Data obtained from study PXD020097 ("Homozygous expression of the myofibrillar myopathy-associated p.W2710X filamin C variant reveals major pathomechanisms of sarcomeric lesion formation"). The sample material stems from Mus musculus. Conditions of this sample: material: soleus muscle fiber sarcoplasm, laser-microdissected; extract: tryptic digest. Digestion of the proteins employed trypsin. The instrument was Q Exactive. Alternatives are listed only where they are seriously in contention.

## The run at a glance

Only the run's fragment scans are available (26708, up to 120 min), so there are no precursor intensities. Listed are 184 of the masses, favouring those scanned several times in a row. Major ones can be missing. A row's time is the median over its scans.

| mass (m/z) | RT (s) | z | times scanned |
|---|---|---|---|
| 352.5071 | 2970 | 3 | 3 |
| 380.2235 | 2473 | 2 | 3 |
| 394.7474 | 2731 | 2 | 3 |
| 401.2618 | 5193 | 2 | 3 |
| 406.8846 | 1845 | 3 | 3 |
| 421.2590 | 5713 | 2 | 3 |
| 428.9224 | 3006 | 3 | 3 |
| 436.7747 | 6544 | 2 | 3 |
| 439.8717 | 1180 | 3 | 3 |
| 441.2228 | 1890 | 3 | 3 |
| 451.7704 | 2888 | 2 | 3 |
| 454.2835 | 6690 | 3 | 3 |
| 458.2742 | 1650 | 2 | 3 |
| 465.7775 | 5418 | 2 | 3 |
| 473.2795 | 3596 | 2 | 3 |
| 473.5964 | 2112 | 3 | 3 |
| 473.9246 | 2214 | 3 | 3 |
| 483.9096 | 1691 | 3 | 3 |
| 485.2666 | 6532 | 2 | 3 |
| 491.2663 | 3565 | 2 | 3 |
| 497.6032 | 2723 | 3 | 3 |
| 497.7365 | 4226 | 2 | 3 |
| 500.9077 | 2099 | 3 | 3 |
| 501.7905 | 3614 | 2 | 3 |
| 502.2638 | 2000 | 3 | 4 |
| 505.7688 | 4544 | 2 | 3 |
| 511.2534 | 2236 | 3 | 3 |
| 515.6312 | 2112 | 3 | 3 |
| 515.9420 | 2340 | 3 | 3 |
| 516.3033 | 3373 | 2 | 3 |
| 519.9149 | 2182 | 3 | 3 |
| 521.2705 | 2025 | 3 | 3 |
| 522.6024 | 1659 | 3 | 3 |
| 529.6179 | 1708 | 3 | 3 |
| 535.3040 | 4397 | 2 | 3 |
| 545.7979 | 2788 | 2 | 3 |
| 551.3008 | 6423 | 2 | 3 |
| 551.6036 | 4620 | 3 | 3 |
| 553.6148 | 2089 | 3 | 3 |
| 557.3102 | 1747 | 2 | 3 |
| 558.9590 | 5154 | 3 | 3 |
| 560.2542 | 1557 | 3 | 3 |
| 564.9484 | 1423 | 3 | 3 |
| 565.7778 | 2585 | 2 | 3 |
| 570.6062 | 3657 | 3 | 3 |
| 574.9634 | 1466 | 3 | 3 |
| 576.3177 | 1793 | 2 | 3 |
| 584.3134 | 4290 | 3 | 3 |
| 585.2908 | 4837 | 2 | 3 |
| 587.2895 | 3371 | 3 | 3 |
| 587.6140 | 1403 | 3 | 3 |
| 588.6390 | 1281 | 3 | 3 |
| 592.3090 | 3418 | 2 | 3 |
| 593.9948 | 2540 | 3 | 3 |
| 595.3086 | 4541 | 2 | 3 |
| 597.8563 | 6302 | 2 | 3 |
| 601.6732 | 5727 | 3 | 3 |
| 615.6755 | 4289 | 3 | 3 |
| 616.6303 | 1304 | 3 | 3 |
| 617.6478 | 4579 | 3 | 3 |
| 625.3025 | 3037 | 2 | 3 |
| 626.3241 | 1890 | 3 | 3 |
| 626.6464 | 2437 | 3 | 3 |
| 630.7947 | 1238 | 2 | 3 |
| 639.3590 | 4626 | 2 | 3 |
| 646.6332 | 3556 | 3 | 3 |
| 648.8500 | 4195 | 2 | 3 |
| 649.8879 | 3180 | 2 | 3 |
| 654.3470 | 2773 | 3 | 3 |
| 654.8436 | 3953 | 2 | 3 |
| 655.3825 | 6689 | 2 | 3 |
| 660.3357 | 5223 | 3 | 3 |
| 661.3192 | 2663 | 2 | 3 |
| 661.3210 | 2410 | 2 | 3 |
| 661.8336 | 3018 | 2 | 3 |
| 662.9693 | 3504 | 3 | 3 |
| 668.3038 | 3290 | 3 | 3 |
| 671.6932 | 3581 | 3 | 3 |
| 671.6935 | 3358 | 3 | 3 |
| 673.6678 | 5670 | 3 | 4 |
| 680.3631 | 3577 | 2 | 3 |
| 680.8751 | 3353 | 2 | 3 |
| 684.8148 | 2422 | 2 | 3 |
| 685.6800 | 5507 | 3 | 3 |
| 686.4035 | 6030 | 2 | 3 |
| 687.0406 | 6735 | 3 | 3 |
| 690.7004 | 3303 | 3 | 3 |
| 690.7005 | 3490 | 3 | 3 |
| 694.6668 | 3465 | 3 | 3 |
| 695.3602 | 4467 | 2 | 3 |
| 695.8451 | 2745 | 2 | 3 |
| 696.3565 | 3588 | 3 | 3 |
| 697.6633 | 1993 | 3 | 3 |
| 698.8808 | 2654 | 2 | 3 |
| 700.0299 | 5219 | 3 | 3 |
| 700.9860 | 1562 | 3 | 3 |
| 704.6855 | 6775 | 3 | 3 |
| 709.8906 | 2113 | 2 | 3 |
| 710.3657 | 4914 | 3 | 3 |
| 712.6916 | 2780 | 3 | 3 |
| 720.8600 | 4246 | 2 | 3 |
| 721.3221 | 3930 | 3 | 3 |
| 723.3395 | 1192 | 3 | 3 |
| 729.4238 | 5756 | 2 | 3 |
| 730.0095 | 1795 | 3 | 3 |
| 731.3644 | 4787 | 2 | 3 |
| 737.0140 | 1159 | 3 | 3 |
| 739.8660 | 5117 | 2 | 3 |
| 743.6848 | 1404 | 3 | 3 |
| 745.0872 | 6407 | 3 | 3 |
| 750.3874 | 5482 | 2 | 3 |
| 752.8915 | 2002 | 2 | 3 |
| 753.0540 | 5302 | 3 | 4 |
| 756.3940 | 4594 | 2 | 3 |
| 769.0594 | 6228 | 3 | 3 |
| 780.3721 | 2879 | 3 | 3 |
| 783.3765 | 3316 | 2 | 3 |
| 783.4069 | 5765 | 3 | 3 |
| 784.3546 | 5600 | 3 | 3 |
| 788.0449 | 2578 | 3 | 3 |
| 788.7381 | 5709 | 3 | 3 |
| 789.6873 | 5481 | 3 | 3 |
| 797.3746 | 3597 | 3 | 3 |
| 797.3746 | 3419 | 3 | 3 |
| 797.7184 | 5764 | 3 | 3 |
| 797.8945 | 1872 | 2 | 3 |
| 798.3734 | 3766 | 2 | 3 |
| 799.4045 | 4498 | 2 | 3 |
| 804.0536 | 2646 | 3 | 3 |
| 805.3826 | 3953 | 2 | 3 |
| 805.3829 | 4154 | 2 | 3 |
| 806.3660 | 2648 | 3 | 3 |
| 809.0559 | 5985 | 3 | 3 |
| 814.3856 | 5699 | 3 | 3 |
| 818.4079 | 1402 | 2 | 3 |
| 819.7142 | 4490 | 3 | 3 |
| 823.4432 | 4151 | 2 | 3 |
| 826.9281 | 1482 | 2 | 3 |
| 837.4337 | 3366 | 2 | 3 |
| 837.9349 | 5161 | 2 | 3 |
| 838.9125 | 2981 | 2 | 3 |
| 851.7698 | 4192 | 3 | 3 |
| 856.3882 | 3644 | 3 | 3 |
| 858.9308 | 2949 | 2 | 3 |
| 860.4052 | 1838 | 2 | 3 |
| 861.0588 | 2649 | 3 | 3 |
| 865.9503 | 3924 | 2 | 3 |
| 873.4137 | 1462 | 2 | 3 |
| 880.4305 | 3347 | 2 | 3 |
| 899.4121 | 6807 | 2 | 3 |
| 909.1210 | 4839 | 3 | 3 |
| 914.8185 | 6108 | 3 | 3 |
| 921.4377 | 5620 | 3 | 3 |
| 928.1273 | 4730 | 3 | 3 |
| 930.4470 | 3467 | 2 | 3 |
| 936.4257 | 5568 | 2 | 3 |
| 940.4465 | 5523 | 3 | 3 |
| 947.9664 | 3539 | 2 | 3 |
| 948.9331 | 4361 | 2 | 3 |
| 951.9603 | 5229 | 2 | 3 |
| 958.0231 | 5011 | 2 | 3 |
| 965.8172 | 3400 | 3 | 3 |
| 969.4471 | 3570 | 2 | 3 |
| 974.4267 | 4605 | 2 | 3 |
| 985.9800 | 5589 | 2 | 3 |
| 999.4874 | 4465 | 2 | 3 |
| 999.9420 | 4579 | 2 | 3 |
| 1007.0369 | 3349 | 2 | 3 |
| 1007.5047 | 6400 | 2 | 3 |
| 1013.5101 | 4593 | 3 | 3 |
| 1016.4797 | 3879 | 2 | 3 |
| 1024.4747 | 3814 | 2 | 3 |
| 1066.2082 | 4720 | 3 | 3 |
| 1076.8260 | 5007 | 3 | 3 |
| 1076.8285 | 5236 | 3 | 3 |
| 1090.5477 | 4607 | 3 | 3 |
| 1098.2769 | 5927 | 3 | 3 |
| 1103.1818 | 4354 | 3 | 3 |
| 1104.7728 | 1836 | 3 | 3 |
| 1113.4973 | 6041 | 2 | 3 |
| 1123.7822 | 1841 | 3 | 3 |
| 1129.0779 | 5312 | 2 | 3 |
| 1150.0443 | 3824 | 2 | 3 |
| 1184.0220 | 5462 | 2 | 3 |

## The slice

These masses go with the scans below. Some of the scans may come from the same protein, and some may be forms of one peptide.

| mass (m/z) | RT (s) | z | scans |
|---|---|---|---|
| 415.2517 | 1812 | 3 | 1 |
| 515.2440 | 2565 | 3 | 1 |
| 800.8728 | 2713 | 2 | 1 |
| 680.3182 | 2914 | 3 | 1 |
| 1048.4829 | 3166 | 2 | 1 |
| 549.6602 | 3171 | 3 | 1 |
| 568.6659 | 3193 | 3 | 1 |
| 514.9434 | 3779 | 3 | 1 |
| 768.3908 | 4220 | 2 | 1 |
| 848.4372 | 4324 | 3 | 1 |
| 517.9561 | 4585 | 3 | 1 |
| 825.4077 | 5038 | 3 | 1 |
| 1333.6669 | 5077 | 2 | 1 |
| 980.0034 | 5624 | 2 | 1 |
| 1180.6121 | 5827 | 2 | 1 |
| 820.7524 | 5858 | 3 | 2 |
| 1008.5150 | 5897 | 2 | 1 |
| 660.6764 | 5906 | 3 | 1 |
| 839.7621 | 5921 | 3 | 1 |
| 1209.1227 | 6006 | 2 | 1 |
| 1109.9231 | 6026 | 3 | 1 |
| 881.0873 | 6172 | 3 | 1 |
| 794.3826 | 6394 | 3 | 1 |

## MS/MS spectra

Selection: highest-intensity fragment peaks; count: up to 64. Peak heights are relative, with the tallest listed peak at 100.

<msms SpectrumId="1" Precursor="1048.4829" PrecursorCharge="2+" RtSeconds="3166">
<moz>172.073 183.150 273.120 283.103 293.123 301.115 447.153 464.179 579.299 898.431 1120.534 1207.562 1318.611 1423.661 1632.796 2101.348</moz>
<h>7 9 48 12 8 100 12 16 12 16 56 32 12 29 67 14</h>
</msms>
Top candidate: [Carbamidomethyl]-NEYPLSQSPNC[Carbamidomethyl]GITTTEK, speculative
Fragment matches: y5 at 579.299, y10 at 1120.534, y11 at 1207.562, y15 at 1632.796, y16++ at 898.431, b1 at 172.073, b2 at 301.115, b3 at 464.179, b2-H2O at 283.103, b3-NH3 at 447.153, a2 at 273.120

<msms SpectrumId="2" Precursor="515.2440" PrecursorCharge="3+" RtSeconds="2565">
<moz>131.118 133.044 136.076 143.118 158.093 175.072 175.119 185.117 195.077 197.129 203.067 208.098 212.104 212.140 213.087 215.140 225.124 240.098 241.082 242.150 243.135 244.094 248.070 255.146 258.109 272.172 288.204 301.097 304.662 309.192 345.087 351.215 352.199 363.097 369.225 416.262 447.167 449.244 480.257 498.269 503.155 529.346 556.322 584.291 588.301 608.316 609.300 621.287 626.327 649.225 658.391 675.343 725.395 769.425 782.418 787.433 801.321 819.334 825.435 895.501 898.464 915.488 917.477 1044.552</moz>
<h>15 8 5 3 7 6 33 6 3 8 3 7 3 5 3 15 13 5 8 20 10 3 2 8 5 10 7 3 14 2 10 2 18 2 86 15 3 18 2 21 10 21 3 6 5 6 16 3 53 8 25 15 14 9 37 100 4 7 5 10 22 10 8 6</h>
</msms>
Top candidate: DSC[Carbamidomethyl]SAQLGVQEPPR, firm
Fragment matches: y1 at 175.119, y2 at 272.172, y3 at 369.225, y3++ at 185.117, y4 at 498.269, y5 at 626.327, y6 at 725.395, y7 at 782.418, y8 at 895.501, b2 at 203.067, b3 at 363.097, b6 at 649.225, b8 at 819.334, y1-NH3 at 158.093, y2-NH3 at 255.146, y3-H2O at 351.215, y3-NH3 at 352.199, y4-H2O at 480.257, y5-H2O at 608.316, y5-NH3 at 609.300, y5-H2O++ at 304.662, b3-H2O at 345.087, b5-H2O at 503.155, b8-H2O at 801.321, a2 at 175.072, int. QE-H2O at 240.098, int. SC[Carbamidomethyl] at 248.070, int. QE at 258.109, int. C[Carbamidomethyl]SAQ at 447.167, imm. C(cam) at 133.044
Probable co-eluting peptide: LQEEIQLR/2 at m/z 514.79, with b2 at 242.150, y2 at 288.204, y3 at 416.262, y4 at 529.346, y5 at 658.391, y6 at 787.433, y7 at 915.488

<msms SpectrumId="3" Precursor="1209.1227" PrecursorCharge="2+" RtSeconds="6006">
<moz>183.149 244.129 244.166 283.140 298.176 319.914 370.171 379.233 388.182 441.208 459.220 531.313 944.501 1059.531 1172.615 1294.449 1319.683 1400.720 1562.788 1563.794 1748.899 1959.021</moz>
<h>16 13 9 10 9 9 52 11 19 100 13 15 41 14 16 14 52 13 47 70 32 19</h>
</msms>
Top candidate: [Carbamidomethyl]-VSGSAPISVGWFLDGNEIISSPK, fair
Fragment matches: y2 at 244.166, y5 at 531.313, y9 at 944.501, y10 at 1059.531, y11 at 1172.615, y12 at 1319.683, y14 at 1562.788, y16 at 1748.899, y18 at 1959.021, b2 at 244.129, b4 at 388.182, b5 at 459.220, b3-H2O at 283.140, b4-H2O at 370.171, b5-H2O at 441.208, int. PIS at 298.176, y14 13C at 1563.794

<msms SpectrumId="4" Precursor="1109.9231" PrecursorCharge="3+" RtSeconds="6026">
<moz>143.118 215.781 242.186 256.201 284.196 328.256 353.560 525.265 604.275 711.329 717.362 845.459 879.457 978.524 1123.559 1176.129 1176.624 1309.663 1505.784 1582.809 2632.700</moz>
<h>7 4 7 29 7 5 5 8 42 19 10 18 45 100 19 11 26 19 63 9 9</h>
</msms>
Top candidate: [Carbamidomethyl]-LILSEHEVPPFFDLKPVSVDLALGESGSFK, speculative
Fragment matches: y5 at 525.265, y7 at 711.329, y11 at 1123.559, y13 at 1309.663, y15 at 1505.784, b2 at 284.196, b7 at 879.457, b8 at 978.524, b29-NH3++ at 1582.809, a1 at 143.118, a2 at 256.201, int. LK at 242.186, int. PPFFD at 604.275, int. PPFFDL at 717.362

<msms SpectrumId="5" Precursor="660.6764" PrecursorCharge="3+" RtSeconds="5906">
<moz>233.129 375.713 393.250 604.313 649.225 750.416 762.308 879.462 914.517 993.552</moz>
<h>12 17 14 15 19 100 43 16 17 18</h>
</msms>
Top candidate: DSC[Carbamidomethyl]SAQILILEPPYFVK, good
Fragment matches: y3 at 393.250, y6 at 750.416, y6++ at 375.713, y7 at 879.462, b6 at 649.225, b7 at 762.308, int. PPYFV at 604.313

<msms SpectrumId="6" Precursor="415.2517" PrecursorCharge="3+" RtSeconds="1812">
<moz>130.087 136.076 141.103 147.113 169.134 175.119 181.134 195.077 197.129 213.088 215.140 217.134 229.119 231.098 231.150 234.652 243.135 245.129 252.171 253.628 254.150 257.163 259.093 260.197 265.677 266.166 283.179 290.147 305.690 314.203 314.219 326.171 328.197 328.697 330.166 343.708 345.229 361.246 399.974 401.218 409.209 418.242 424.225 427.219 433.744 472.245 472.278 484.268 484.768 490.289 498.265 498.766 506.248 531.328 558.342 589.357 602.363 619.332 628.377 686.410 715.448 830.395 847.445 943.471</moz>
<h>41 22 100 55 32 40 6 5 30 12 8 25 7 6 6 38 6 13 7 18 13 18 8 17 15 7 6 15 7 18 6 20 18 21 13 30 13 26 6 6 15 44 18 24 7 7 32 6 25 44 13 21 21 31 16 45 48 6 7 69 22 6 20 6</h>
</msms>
Top candidate: [Carbamidomethyl]-KKPFPVETLK, tentative; else KK[Carbamidomethyl]PFPVETLK, speculative; else K[Carbamidomethyl]KPFPVETLK, speculative
Fragment matches, taking the likeliest candidate: y1 at 147.113, y2 at 260.197, y3 at 361.246, y4 at 490.289, y5 at 589.357, y6 at 686.410, y6++ at 343.708, b2 at 314.219, b4 at 558.342, b5++ at 328.197, y1-NH3 at 130.087, y4-H2O at 472.278, b7-NH3++ at 433.744, b8-NH3++ at 484.268, int. PVE at 326.171, int. VET at 330.166, int. PVET at 427.219

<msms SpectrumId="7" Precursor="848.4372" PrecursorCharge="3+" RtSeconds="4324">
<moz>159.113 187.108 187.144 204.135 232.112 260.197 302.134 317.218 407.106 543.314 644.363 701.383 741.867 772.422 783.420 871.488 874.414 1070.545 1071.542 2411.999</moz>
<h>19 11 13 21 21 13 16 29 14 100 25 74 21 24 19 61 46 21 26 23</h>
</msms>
Top candidate: SVDVTEKDPVTLEC[Carbamidomethyl]VVAGTPELK[Carbamidomethyl], speculative; else SVDVTEKDPVTLEC[Carbamidomethyl]VVAGTPE[Carbamidomethyl]LK, speculative
Fragment matches, taking the likeliest candidate: y1 at 204.135, y2 at 317.218, y2++ at 159.113, y4 at 543.314, y5 at 644.363, y6 at 701.383, y7 at 772.422, y8 at 871.488, b2 at 187.108, b3 at 302.134, b8 at 874.414, b10 at 1070.545, b10 13C at 1071.542

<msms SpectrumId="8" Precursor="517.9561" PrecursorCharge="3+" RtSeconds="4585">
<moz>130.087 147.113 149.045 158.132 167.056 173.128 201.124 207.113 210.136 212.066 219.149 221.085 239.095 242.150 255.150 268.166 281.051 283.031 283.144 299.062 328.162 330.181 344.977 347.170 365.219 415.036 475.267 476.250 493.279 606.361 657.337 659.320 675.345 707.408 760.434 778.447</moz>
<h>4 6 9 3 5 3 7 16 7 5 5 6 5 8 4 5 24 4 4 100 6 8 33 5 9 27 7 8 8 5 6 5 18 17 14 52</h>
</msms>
Top candidate: ISFVNNVATLQFAK, firm
Fragment matches: y1 at 147.113, y3 at 365.219, y4 at 493.279, y5 at 606.361, y6 at 707.408, y7 at 778.447, b2 at 201.124, b6 at 675.345, y1-NH3 at 130.087, y4-H2O at 475.267, y4-NH3 at 476.250, y7-H2O at 760.434, b3-H2O at 330.181, b6-H2O at 657.337, a2 at 173.128, int. VNN at 328.162, int. QFA at 347.170

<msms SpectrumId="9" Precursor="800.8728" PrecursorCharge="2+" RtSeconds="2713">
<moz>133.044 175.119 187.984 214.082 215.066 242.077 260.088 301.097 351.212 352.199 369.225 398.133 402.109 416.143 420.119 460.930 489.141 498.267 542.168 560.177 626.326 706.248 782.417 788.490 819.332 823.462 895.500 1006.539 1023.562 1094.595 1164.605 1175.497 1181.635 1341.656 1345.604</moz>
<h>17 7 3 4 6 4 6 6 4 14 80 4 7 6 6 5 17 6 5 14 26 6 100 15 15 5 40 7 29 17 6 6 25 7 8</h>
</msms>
Against scan 2, this peptide measures about 57.02 Da heavier. Shared peaks include that scan's y1, y3, y4, y5, y7 and y8. Moved by the same mass: that scan's b2 to 260.088, b3 to 420.119, b6 to 706.248.
Top candidate: [Carbamidomethyl]-DSC[Carbamidomethyl]SAQLGVQEPPR, fair
Fragment matches: y1 at 175.119, y3 at 369.225, y4 at 498.267, y5 at 626.326, y7 at 782.417, y8 at 895.500, y9 at 1023.562, y10 at 1094.595, y11 at 1181.635, y12 at 1341.656, b2 at 260.088, b3 at 420.119, b6 at 706.248, b7 at 819.332, y3-H2O at 351.212, y3-NH3 at 352.199, y9-NH3 at 1006.539, y11-NH3 at 1164.605, b2-H2O at 242.077, b3-H2O at 402.109, b4-H2O at 489.141, b5-H2O at 560.177, imm. C(cam) at 133.044

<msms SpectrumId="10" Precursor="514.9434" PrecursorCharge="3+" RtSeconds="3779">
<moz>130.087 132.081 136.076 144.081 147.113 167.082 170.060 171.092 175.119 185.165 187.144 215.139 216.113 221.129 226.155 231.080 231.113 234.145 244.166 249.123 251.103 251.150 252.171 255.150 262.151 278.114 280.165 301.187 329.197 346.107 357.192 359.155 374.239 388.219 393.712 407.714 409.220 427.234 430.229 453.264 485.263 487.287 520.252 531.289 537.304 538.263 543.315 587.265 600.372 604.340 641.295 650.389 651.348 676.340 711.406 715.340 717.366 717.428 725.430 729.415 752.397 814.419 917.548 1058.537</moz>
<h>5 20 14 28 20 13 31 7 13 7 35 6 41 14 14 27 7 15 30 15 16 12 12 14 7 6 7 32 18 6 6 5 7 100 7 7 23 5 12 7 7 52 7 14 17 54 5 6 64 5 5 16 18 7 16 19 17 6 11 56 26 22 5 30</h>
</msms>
Top candidate: [Carbamidomethyl]-WLKDDVELVSGPK, fair
Fragment matches: y1 at 147.113, y2 at 244.166, y3 at 301.187, y4 at 388.219, y5 at 487.287, y6 at 600.372, y7 at 729.415, y10 at 1058.537, b2 at 357.192, b5 at 715.340, y1-NH3 at 130.087, y2-H2O at 226.155, y7-H2O at 711.406, b3-H2O++ at 234.145, a1 at 216.113, a2 at 329.197, int. KDD at 359.155

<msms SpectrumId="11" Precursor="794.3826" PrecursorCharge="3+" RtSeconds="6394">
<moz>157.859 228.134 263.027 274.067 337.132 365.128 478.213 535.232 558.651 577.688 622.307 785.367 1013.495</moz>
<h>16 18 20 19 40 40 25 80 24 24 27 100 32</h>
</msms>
Top candidate: [Carbamidomethyl]-C[Carbamidomethyl]FIGLEGSTSFLNLYSVDSSK, tentative
Fragment matches: y6 at 622.307, y7 at 785.367, b2 at 365.128, b3 at 478.213, b4 at 535.232, a2 at 337.132, int. LN at 228.134

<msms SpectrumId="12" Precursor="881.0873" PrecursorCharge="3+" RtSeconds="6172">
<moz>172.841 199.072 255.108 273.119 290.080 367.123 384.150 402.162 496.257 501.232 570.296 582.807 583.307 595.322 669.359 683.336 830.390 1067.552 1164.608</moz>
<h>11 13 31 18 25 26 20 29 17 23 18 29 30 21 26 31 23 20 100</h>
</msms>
Top candidate: [Carbamidomethyl]-NTEVSLEC[Carbamidomethyl]ELSGTPPFEVVWYK, tentative
Fragment matches: y3 at 496.257, y4 at 595.322, y8 at 1067.552, y9 at 1164.608, y9++ at 582.807, b2 at 273.119, b3 at 402.162, b4 at 501.232, b7 at 830.390, b2-H2O at 255.108, b3-H2O at 384.150, b6-H2O at 683.336, int. EC[Carbamidomethyl] at 290.080, int. PPFEV at 570.296, int. PPFEVV at 669.359, y9++ 13C at 583.307

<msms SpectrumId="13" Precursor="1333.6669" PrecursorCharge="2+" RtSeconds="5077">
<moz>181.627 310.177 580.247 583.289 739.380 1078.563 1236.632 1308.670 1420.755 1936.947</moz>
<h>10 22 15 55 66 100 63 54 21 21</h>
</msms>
Top candidate: VTVGDSASLQC[Carbamidomethyl]QLAGTPEIGVSWYK, good
Fragment matches: y2 at 310.177, y4 at 583.289, y6 at 739.380, y9 at 1078.563, y11 at 1236.632, y13 at 1420.755

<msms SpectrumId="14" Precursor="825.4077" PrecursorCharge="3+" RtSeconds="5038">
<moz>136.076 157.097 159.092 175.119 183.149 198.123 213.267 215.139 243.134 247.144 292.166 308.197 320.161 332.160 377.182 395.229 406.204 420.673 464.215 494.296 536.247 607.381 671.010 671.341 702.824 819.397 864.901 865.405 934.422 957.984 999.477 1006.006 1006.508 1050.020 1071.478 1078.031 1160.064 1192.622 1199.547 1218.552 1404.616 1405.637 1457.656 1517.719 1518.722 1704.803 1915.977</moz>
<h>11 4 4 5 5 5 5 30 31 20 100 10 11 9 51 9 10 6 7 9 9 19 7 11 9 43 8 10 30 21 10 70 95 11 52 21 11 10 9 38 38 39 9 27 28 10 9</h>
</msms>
Top candidate: [Carbamidomethyl]-VYGSPPISVLWFHDGNEISSGR, good
Fragment matches: y1 at 175.119, y4 at 406.204, y8 at 819.397, y9 at 934.422, y10 at 1071.478, y10++ at 536.247, y11 at 1218.552, y12++ at 702.824, y13 at 1517.719, y18++ at 1006.006, y20++ at 1078.031, b1 at 157.097, b2 at 320.161, b3 at 377.182, b4 at 464.215, a2 at 292.166, int. EI-CO at 215.139, int. EI at 243.134, int. PPI at 308.197, int. SPPI at 395.229, int. PPISV at 494.296, int. PPISVL at 607.381, imm. Y at 136.076, imm. W at 159.092, y18++ 13C at 1006.508, y13 13C at 1518.722

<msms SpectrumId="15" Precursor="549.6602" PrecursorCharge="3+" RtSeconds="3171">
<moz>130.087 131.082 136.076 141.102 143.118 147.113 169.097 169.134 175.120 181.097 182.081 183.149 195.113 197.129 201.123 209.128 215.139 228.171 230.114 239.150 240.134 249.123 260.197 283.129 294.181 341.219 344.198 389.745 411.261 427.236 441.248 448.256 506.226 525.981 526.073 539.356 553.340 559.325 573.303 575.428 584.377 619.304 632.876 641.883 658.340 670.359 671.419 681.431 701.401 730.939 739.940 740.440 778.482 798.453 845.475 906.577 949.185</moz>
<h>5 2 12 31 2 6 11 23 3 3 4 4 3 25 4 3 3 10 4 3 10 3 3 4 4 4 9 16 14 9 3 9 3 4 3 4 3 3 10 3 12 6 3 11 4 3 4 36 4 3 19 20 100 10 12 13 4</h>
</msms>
Top candidate: APPVFTQKPPPVGALK, firm
Fragment matches: y1 at 147.113, y2 at 260.197, y6 at 584.377, y7 at 681.431, y7++ at 341.219, y8 at 778.482, y8++ at 389.745, y9 at 906.577, y12++ at 641.883, y14++ at 739.940, y15+++ at 525.981, b2 at 169.097, y1-NH3 at 130.087, y12-H2O++ at 632.876, y14-H2O++ at 730.939, a2 at 141.102, int. PV-CO at 169.134, int. PP at 195.113, int. PV at 197.129, int. TQ at 230.114, int. FT at 249.123, int. PPV at 294.181, int. PVF at 344.198, int. PPVF at 441.248, int. PPPVG at 448.256, int. PVFTQ at 573.303, int. PPVFTQ at 670.359, int. PVFTQK at 701.401, y14++ 13C at 740.440

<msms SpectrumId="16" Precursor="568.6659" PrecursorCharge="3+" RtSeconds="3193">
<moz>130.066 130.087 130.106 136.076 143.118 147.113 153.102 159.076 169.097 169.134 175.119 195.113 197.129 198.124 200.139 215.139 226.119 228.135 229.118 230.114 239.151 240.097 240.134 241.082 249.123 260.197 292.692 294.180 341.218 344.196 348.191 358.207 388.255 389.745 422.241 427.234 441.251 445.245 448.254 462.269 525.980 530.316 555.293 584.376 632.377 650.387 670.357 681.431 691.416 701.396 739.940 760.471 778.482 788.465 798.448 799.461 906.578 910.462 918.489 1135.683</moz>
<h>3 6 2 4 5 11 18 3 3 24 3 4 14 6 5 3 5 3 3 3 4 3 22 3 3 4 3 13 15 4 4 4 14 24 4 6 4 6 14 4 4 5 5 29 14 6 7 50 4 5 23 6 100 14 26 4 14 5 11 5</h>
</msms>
Relative to scan 15, the neutral mass is about 57.02 Da heavier. Shared peaks include scan 15's y6, y7, y7++, y8, y8++, y9, y14++ and y15+++. Shifted by that mass: that scan's b2 to 226.119.
Top candidate: [Carbamidomethyl]-APPVFTQKPPPVGALK, good
Fragment matches: y1 at 147.113, y2 at 260.197, y4 at 388.255, y6 at 584.376, y6++ at 292.692, y7 at 681.431, y7++ at 341.218, y8 at 778.482, y8++ at 389.745, y9 at 906.578, y11 at 1135.683, y13++ at 691.416, y14++ at 739.940, y15++ at 788.465, y15+++ at 525.980, b2 at 226.119, b4 at 422.241, b6 at 670.357, y1-NH3 at 130.087, a2 at 198.124, int. PV-CO at 169.134, int. PP at 195.113, int. PV at 197.129, int. VGA at 228.135, int. TQ at 230.114, int. FT at 249.123, int. PPV at 294.180, int. PVF at 344.196, int. VFT at 348.191, int. TQK at 358.207, int. PPVF at 441.251, int. PVFT at 445.245, int. PPPVG at 448.254, int. PVFTQK at 701.396

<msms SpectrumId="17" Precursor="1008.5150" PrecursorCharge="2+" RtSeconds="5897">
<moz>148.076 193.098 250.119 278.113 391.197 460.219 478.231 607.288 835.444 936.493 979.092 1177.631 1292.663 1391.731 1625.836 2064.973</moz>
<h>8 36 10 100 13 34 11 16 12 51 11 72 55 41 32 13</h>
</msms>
Top candidate: [Carbamidomethyl]-YGISFVDGLATFQISNAR, tentative
Fragment matches: y7 at 835.444, y8 at 936.493, y11 at 1177.631, y12 at 1292.663, y13 at 1391.731, y15 at 1625.836, b2 at 278.113, b3 at 391.197, b4 at 478.231, b4-H2O at 460.219, b5-H2O at 607.288, a1 at 193.098, a2 at 250.119

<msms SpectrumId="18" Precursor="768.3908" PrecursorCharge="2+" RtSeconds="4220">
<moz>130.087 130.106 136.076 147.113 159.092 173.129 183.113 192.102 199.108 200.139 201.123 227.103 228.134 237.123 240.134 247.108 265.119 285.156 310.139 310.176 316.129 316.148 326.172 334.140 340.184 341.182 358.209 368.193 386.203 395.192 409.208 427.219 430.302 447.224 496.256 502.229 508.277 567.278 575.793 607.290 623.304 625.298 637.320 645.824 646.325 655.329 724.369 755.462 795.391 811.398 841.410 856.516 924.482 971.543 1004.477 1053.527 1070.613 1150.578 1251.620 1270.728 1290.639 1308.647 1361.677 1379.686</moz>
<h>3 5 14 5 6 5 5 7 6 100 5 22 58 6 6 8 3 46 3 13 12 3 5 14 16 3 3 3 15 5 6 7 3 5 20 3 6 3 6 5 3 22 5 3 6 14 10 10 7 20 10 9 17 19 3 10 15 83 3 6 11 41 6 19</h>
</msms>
Top candidate: [Carbamidomethyl]-VAGTPELSVEWYK, fair
Fragment matches: y1 at 147.113, y2 at 310.176, y3 at 496.256, y4 at 625.298, y5 at 724.369, y6 at 811.398, y7 at 924.482, y8 at 1053.527, y9 at 1150.578, y9++ at 575.793, y10 at 1251.620, y11 at 1308.647, y12 at 1379.686, b2 at 228.134, b3 at 285.156, b4 at 386.203, y1-NH3 at 130.087, y4-H2O at 607.290, y9-NH3++ at 567.278, y11-H2O at 1290.639, y11-H2O++ at 645.824, y12-H2O at 1361.677, b4-H2O at 368.193, a2 at 200.139, a4 at 358.209, int. LS-CO at 173.129, int. LS-H2O at 183.113, int. TP at 199.108, int. LS at 201.123, int. PE at 227.103, int. EW at 316.129, int. SVE at 316.148, int. PEL at 340.184, int. PELS at 427.219, int. SVEW at 502.229, int. PELSVE at 655.329, imm. Y at 136.076, imm. W at 159.092

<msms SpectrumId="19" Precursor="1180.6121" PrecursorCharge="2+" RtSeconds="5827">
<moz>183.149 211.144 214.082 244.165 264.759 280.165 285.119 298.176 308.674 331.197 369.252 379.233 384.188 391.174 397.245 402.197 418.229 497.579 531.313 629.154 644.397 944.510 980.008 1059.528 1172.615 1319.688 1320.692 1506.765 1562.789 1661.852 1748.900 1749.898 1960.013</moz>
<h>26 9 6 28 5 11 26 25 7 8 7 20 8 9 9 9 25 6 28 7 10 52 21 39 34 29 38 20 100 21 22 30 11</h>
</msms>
Top candidate: VSGSAPISVGWFLDGNEIISSPK, firm
Fragment matches: y2 at 244.165, y3 at 331.197, y4 at 418.229, y5 at 531.313, y6 at 644.397, y9 at 944.510, y10 at 1059.528, y11 at 1172.615, y12 at 1319.688, y14 at 1562.789, y15 at 1661.852, y16 at 1748.900, y18++ at 980.008, b5 at 402.197, b5-H2O at 384.188, int. PI-CO at 183.149, int. PI at 211.144, int. PIS-H2O at 280.165, int. PIS at 298.176, int. GWF at 391.174, int. PISV at 397.245, y12 13C at 1320.692, y16 13C at 1749.898

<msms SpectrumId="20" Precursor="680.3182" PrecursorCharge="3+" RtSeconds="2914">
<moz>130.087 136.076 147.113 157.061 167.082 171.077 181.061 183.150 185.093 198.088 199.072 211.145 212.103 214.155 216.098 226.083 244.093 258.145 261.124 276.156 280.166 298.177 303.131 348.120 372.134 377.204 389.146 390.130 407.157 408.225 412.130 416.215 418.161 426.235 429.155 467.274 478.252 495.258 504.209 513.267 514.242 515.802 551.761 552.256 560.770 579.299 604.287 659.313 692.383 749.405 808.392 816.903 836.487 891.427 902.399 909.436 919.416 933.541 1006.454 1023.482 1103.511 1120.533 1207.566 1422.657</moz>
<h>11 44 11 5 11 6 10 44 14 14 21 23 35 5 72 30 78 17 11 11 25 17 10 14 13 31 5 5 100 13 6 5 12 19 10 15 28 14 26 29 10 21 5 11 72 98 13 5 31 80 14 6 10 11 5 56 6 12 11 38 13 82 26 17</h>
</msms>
Top candidate: NEYPLSQSPNC[Carbamidomethyl]GITTTEK, firm
Fragment matches: y1 at 147.113, y2 at 276.156, y3 at 377.204, y4 at 478.252, y5 at 579.299, y6 at 692.383, y7 at 749.405, y8 at 909.436, y9 at 1023.482, y10 at 1120.533, y10++ at 560.770, y11 at 1207.566, y11++ at 604.287, y13 at 1422.657, y15++ at 816.903, b2 at 244.093, b3 at 407.157, b4 at 504.209, b8 at 919.416, y1-NH3 at 130.087, y2-H2O at 258.145, y8-H2O at 891.427, y9-NH3 at 1006.454, y10-NH3 at 1103.511, y10-H2O++ at 551.761, y10-NH3++ at 552.256, y12-H2O++ at 659.313, y15-NH3++ at 808.392, b2-H2O at 226.083, b3-H2O at 389.146, b3-NH3 at 390.130, b8-NH3 at 902.399, a2 at 216.098, int. SP-H2O at 167.082, int. PL-CO at 183.150, int. SP at 185.093, int. PL at 211.145, int. PN at 212.103, int. YP at 261.124, int. PLS-H2O at 280.166, int. PLS at 298.177, int. SQS at 303.131, int. PNC[Carbamidomethyl] at 372.134, int. LSQS at 416.215, int. PLSQ at 426.235, int. PNC[Carbamidomethyl]G at 429.155, int. PLSQS at 513.267, imm. Y at 136.076

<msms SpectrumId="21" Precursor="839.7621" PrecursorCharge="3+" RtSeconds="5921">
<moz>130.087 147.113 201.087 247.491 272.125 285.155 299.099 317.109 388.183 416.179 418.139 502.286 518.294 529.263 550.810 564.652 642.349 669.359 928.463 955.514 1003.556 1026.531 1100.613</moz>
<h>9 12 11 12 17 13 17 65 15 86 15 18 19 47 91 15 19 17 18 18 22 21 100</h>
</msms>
Top candidate: [Carbamidomethyl]-GSDVILQC[Carbamidomethyl]EISGTPPFEVVWVK, tentative
Fragment matches: y1 at 147.113, y8 at 1003.556, y8++ at 502.286, y9 at 1100.613, y9++ at 550.810, b3 at 317.109, b4 at 416.179, b5 at 529.263, b6 at 642.349, y1-NH3 at 130.087, b3-H2O at 299.099, a4 at 388.183, int. QC[Carbamidomethyl]E at 418.139, int. PPFEVV at 669.359

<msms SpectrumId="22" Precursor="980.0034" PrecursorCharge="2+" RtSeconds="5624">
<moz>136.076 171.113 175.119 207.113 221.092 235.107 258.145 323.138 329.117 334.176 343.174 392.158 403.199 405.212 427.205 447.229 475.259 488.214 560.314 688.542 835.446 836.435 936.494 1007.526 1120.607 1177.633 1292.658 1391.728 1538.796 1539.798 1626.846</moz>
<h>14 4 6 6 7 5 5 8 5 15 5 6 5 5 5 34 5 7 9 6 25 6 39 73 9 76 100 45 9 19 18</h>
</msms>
Top candidate: YGISFVDGLATFQISNAR, firm
Fragment matches: y1 at 175.119, y4 at 447.229, y5 at 560.314, y7 at 835.446, y8 at 936.494, y9 at 1007.526, y10 at 1120.607, y11 at 1177.633, y12 at 1292.658, y13 at 1391.728, y14 at 1538.796, b2 at 221.092, b3 at 334.176, y3-NH3 at 343.174, b4-H2O at 403.199, int. GI at 171.113, int. SF-CO at 207.113, int. SF at 235.107, int. GIS at 258.145, int. GISF at 405.212, imm. Y at 136.076

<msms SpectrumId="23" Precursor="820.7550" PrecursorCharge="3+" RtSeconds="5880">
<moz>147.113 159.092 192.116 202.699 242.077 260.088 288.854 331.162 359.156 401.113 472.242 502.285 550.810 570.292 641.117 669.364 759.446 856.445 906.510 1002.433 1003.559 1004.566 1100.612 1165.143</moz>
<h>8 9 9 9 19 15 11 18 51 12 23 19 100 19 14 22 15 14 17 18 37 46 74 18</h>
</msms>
Top candidate: GSDVILQC[Carbamidomethyl]EISGTPPFEVVWVK, good
Fragment matches: y1 at 147.113, y6 at 759.446, y7 at 906.510, y8 at 1003.559, y8++ at 502.285, y9 at 1100.612, y9++ at 550.810, b3 at 260.088, b4 at 359.156, b5 at 472.242, b3-H2O at 242.077, a4 at 331.162, int. PPFEV at 570.292, int. PPFEVV at 669.364, imm. W at 159.092, y8 13C at 1004.566

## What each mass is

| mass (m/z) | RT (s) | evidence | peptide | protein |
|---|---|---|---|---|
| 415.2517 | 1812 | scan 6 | [Carbamidomethyl]-KKPFPVETLK (uncertain) | Ttn, if the peptide is right |
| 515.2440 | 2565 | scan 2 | DSC[Carbamidomethyl]SAQLGVQEPPR | Ttn |
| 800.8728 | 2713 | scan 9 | [Carbamidomethyl]-DSC[Carbamidomethyl]SAQLGVQEPPR (uncertain) | Ttn, if the peptide is right |
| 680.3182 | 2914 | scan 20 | NEYPLSQSPNC[Carbamidomethyl]GITTTEK | Ttn |
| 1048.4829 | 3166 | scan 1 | [Carbamidomethyl]-NEYPLSQSPNC[Carbamidomethyl]GITTTEK (only a guess) | Ttn, if the peptide is right |
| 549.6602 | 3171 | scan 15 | APPVFTQKPPPVGALK | Ttn |
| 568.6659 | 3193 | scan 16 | [Carbamidomethyl]-APPVFTQKPPPVGALK | Ttn |
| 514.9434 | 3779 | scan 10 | [Carbamidomethyl]-WLKDDVELVSGPK (uncertain) | Ttn, if the peptide is right |
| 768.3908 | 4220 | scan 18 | [Carbamidomethyl]-VAGTPELSVEWYK (uncertain) | Ttn, if the peptide is right |
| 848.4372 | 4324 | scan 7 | SVDVTEKDPVTLEC[Carbamidomethyl]VVAGTPELK[Carbamidomethyl] (only a guess) | Ttn, if the peptide is right |
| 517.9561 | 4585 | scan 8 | ISFVNNVATLQFAK | Ttn |
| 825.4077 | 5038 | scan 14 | [Carbamidomethyl]-VYGSPPISVLWFHDGNEISSGR | Ttn |
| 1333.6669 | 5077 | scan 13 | VTVGDSASLQC[Carbamidomethyl]QLAGTPEIGVSWYK | Ttn |
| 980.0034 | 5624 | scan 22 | YGISFVDGLATFQISNAR | Ttn |
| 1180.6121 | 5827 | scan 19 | VSGSAPISVGWFLDGNEIISSPK | Ttn |
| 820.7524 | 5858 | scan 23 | GSDVILQC[Carbamidomethyl]EISGTPPFEVVWVK | Ttn |
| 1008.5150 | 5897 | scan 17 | [Carbamidomethyl]-YGISFVDGLATFQISNAR (only a guess) | Ttn, if the peptide is right |
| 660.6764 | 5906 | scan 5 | DSC[Carbamidomethyl]SAQILILEPPYFVK | Ttn |
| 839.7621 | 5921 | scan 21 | [Carbamidomethyl]-GSDVILQC[Carbamidomethyl]EISGTPPFEVVWVK (only a guess) | Ttn, if the peptide is right |
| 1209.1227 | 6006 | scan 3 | [Carbamidomethyl]-VSGSAPISVGWFLDGNEIISSPK (uncertain) | Ttn, if the peptide is right |
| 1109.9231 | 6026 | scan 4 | [Carbamidomethyl]-LILSEHEVPPFFDLKPVSVDLALGESGSFK (only a guess) | Ttn, if the peptide is right |
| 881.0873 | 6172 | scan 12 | [Carbamidomethyl]-NTEVSLEC[Carbamidomethyl]ELSGTPPFEVVWYK (only a guess) | Ttn, if the peptide is right |
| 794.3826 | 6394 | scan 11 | [Carbamidomethyl]-C[Carbamidomethyl]FIGLEGSTSFLNLYSVDSSK (only a guess) | Ttn, if the peptide is right |

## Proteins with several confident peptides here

- Scans 2, 5, 8, 13, 14, 15, 16, 19, 20, 22 and 23: 10 peptides of Titin (Ttn, A2ASS6). These scans cover residues 5796-5813, 6547-6560, 7344-7381, 7652-7674, 7851-7868, 8181-8194, 8593-8614, 8837-8853 and 8860-8884 of its 35213 residues. Scans 1, 3, 4, 6, 7, 9, 10, 11, 12, 17, 18 and 21 may belong here too.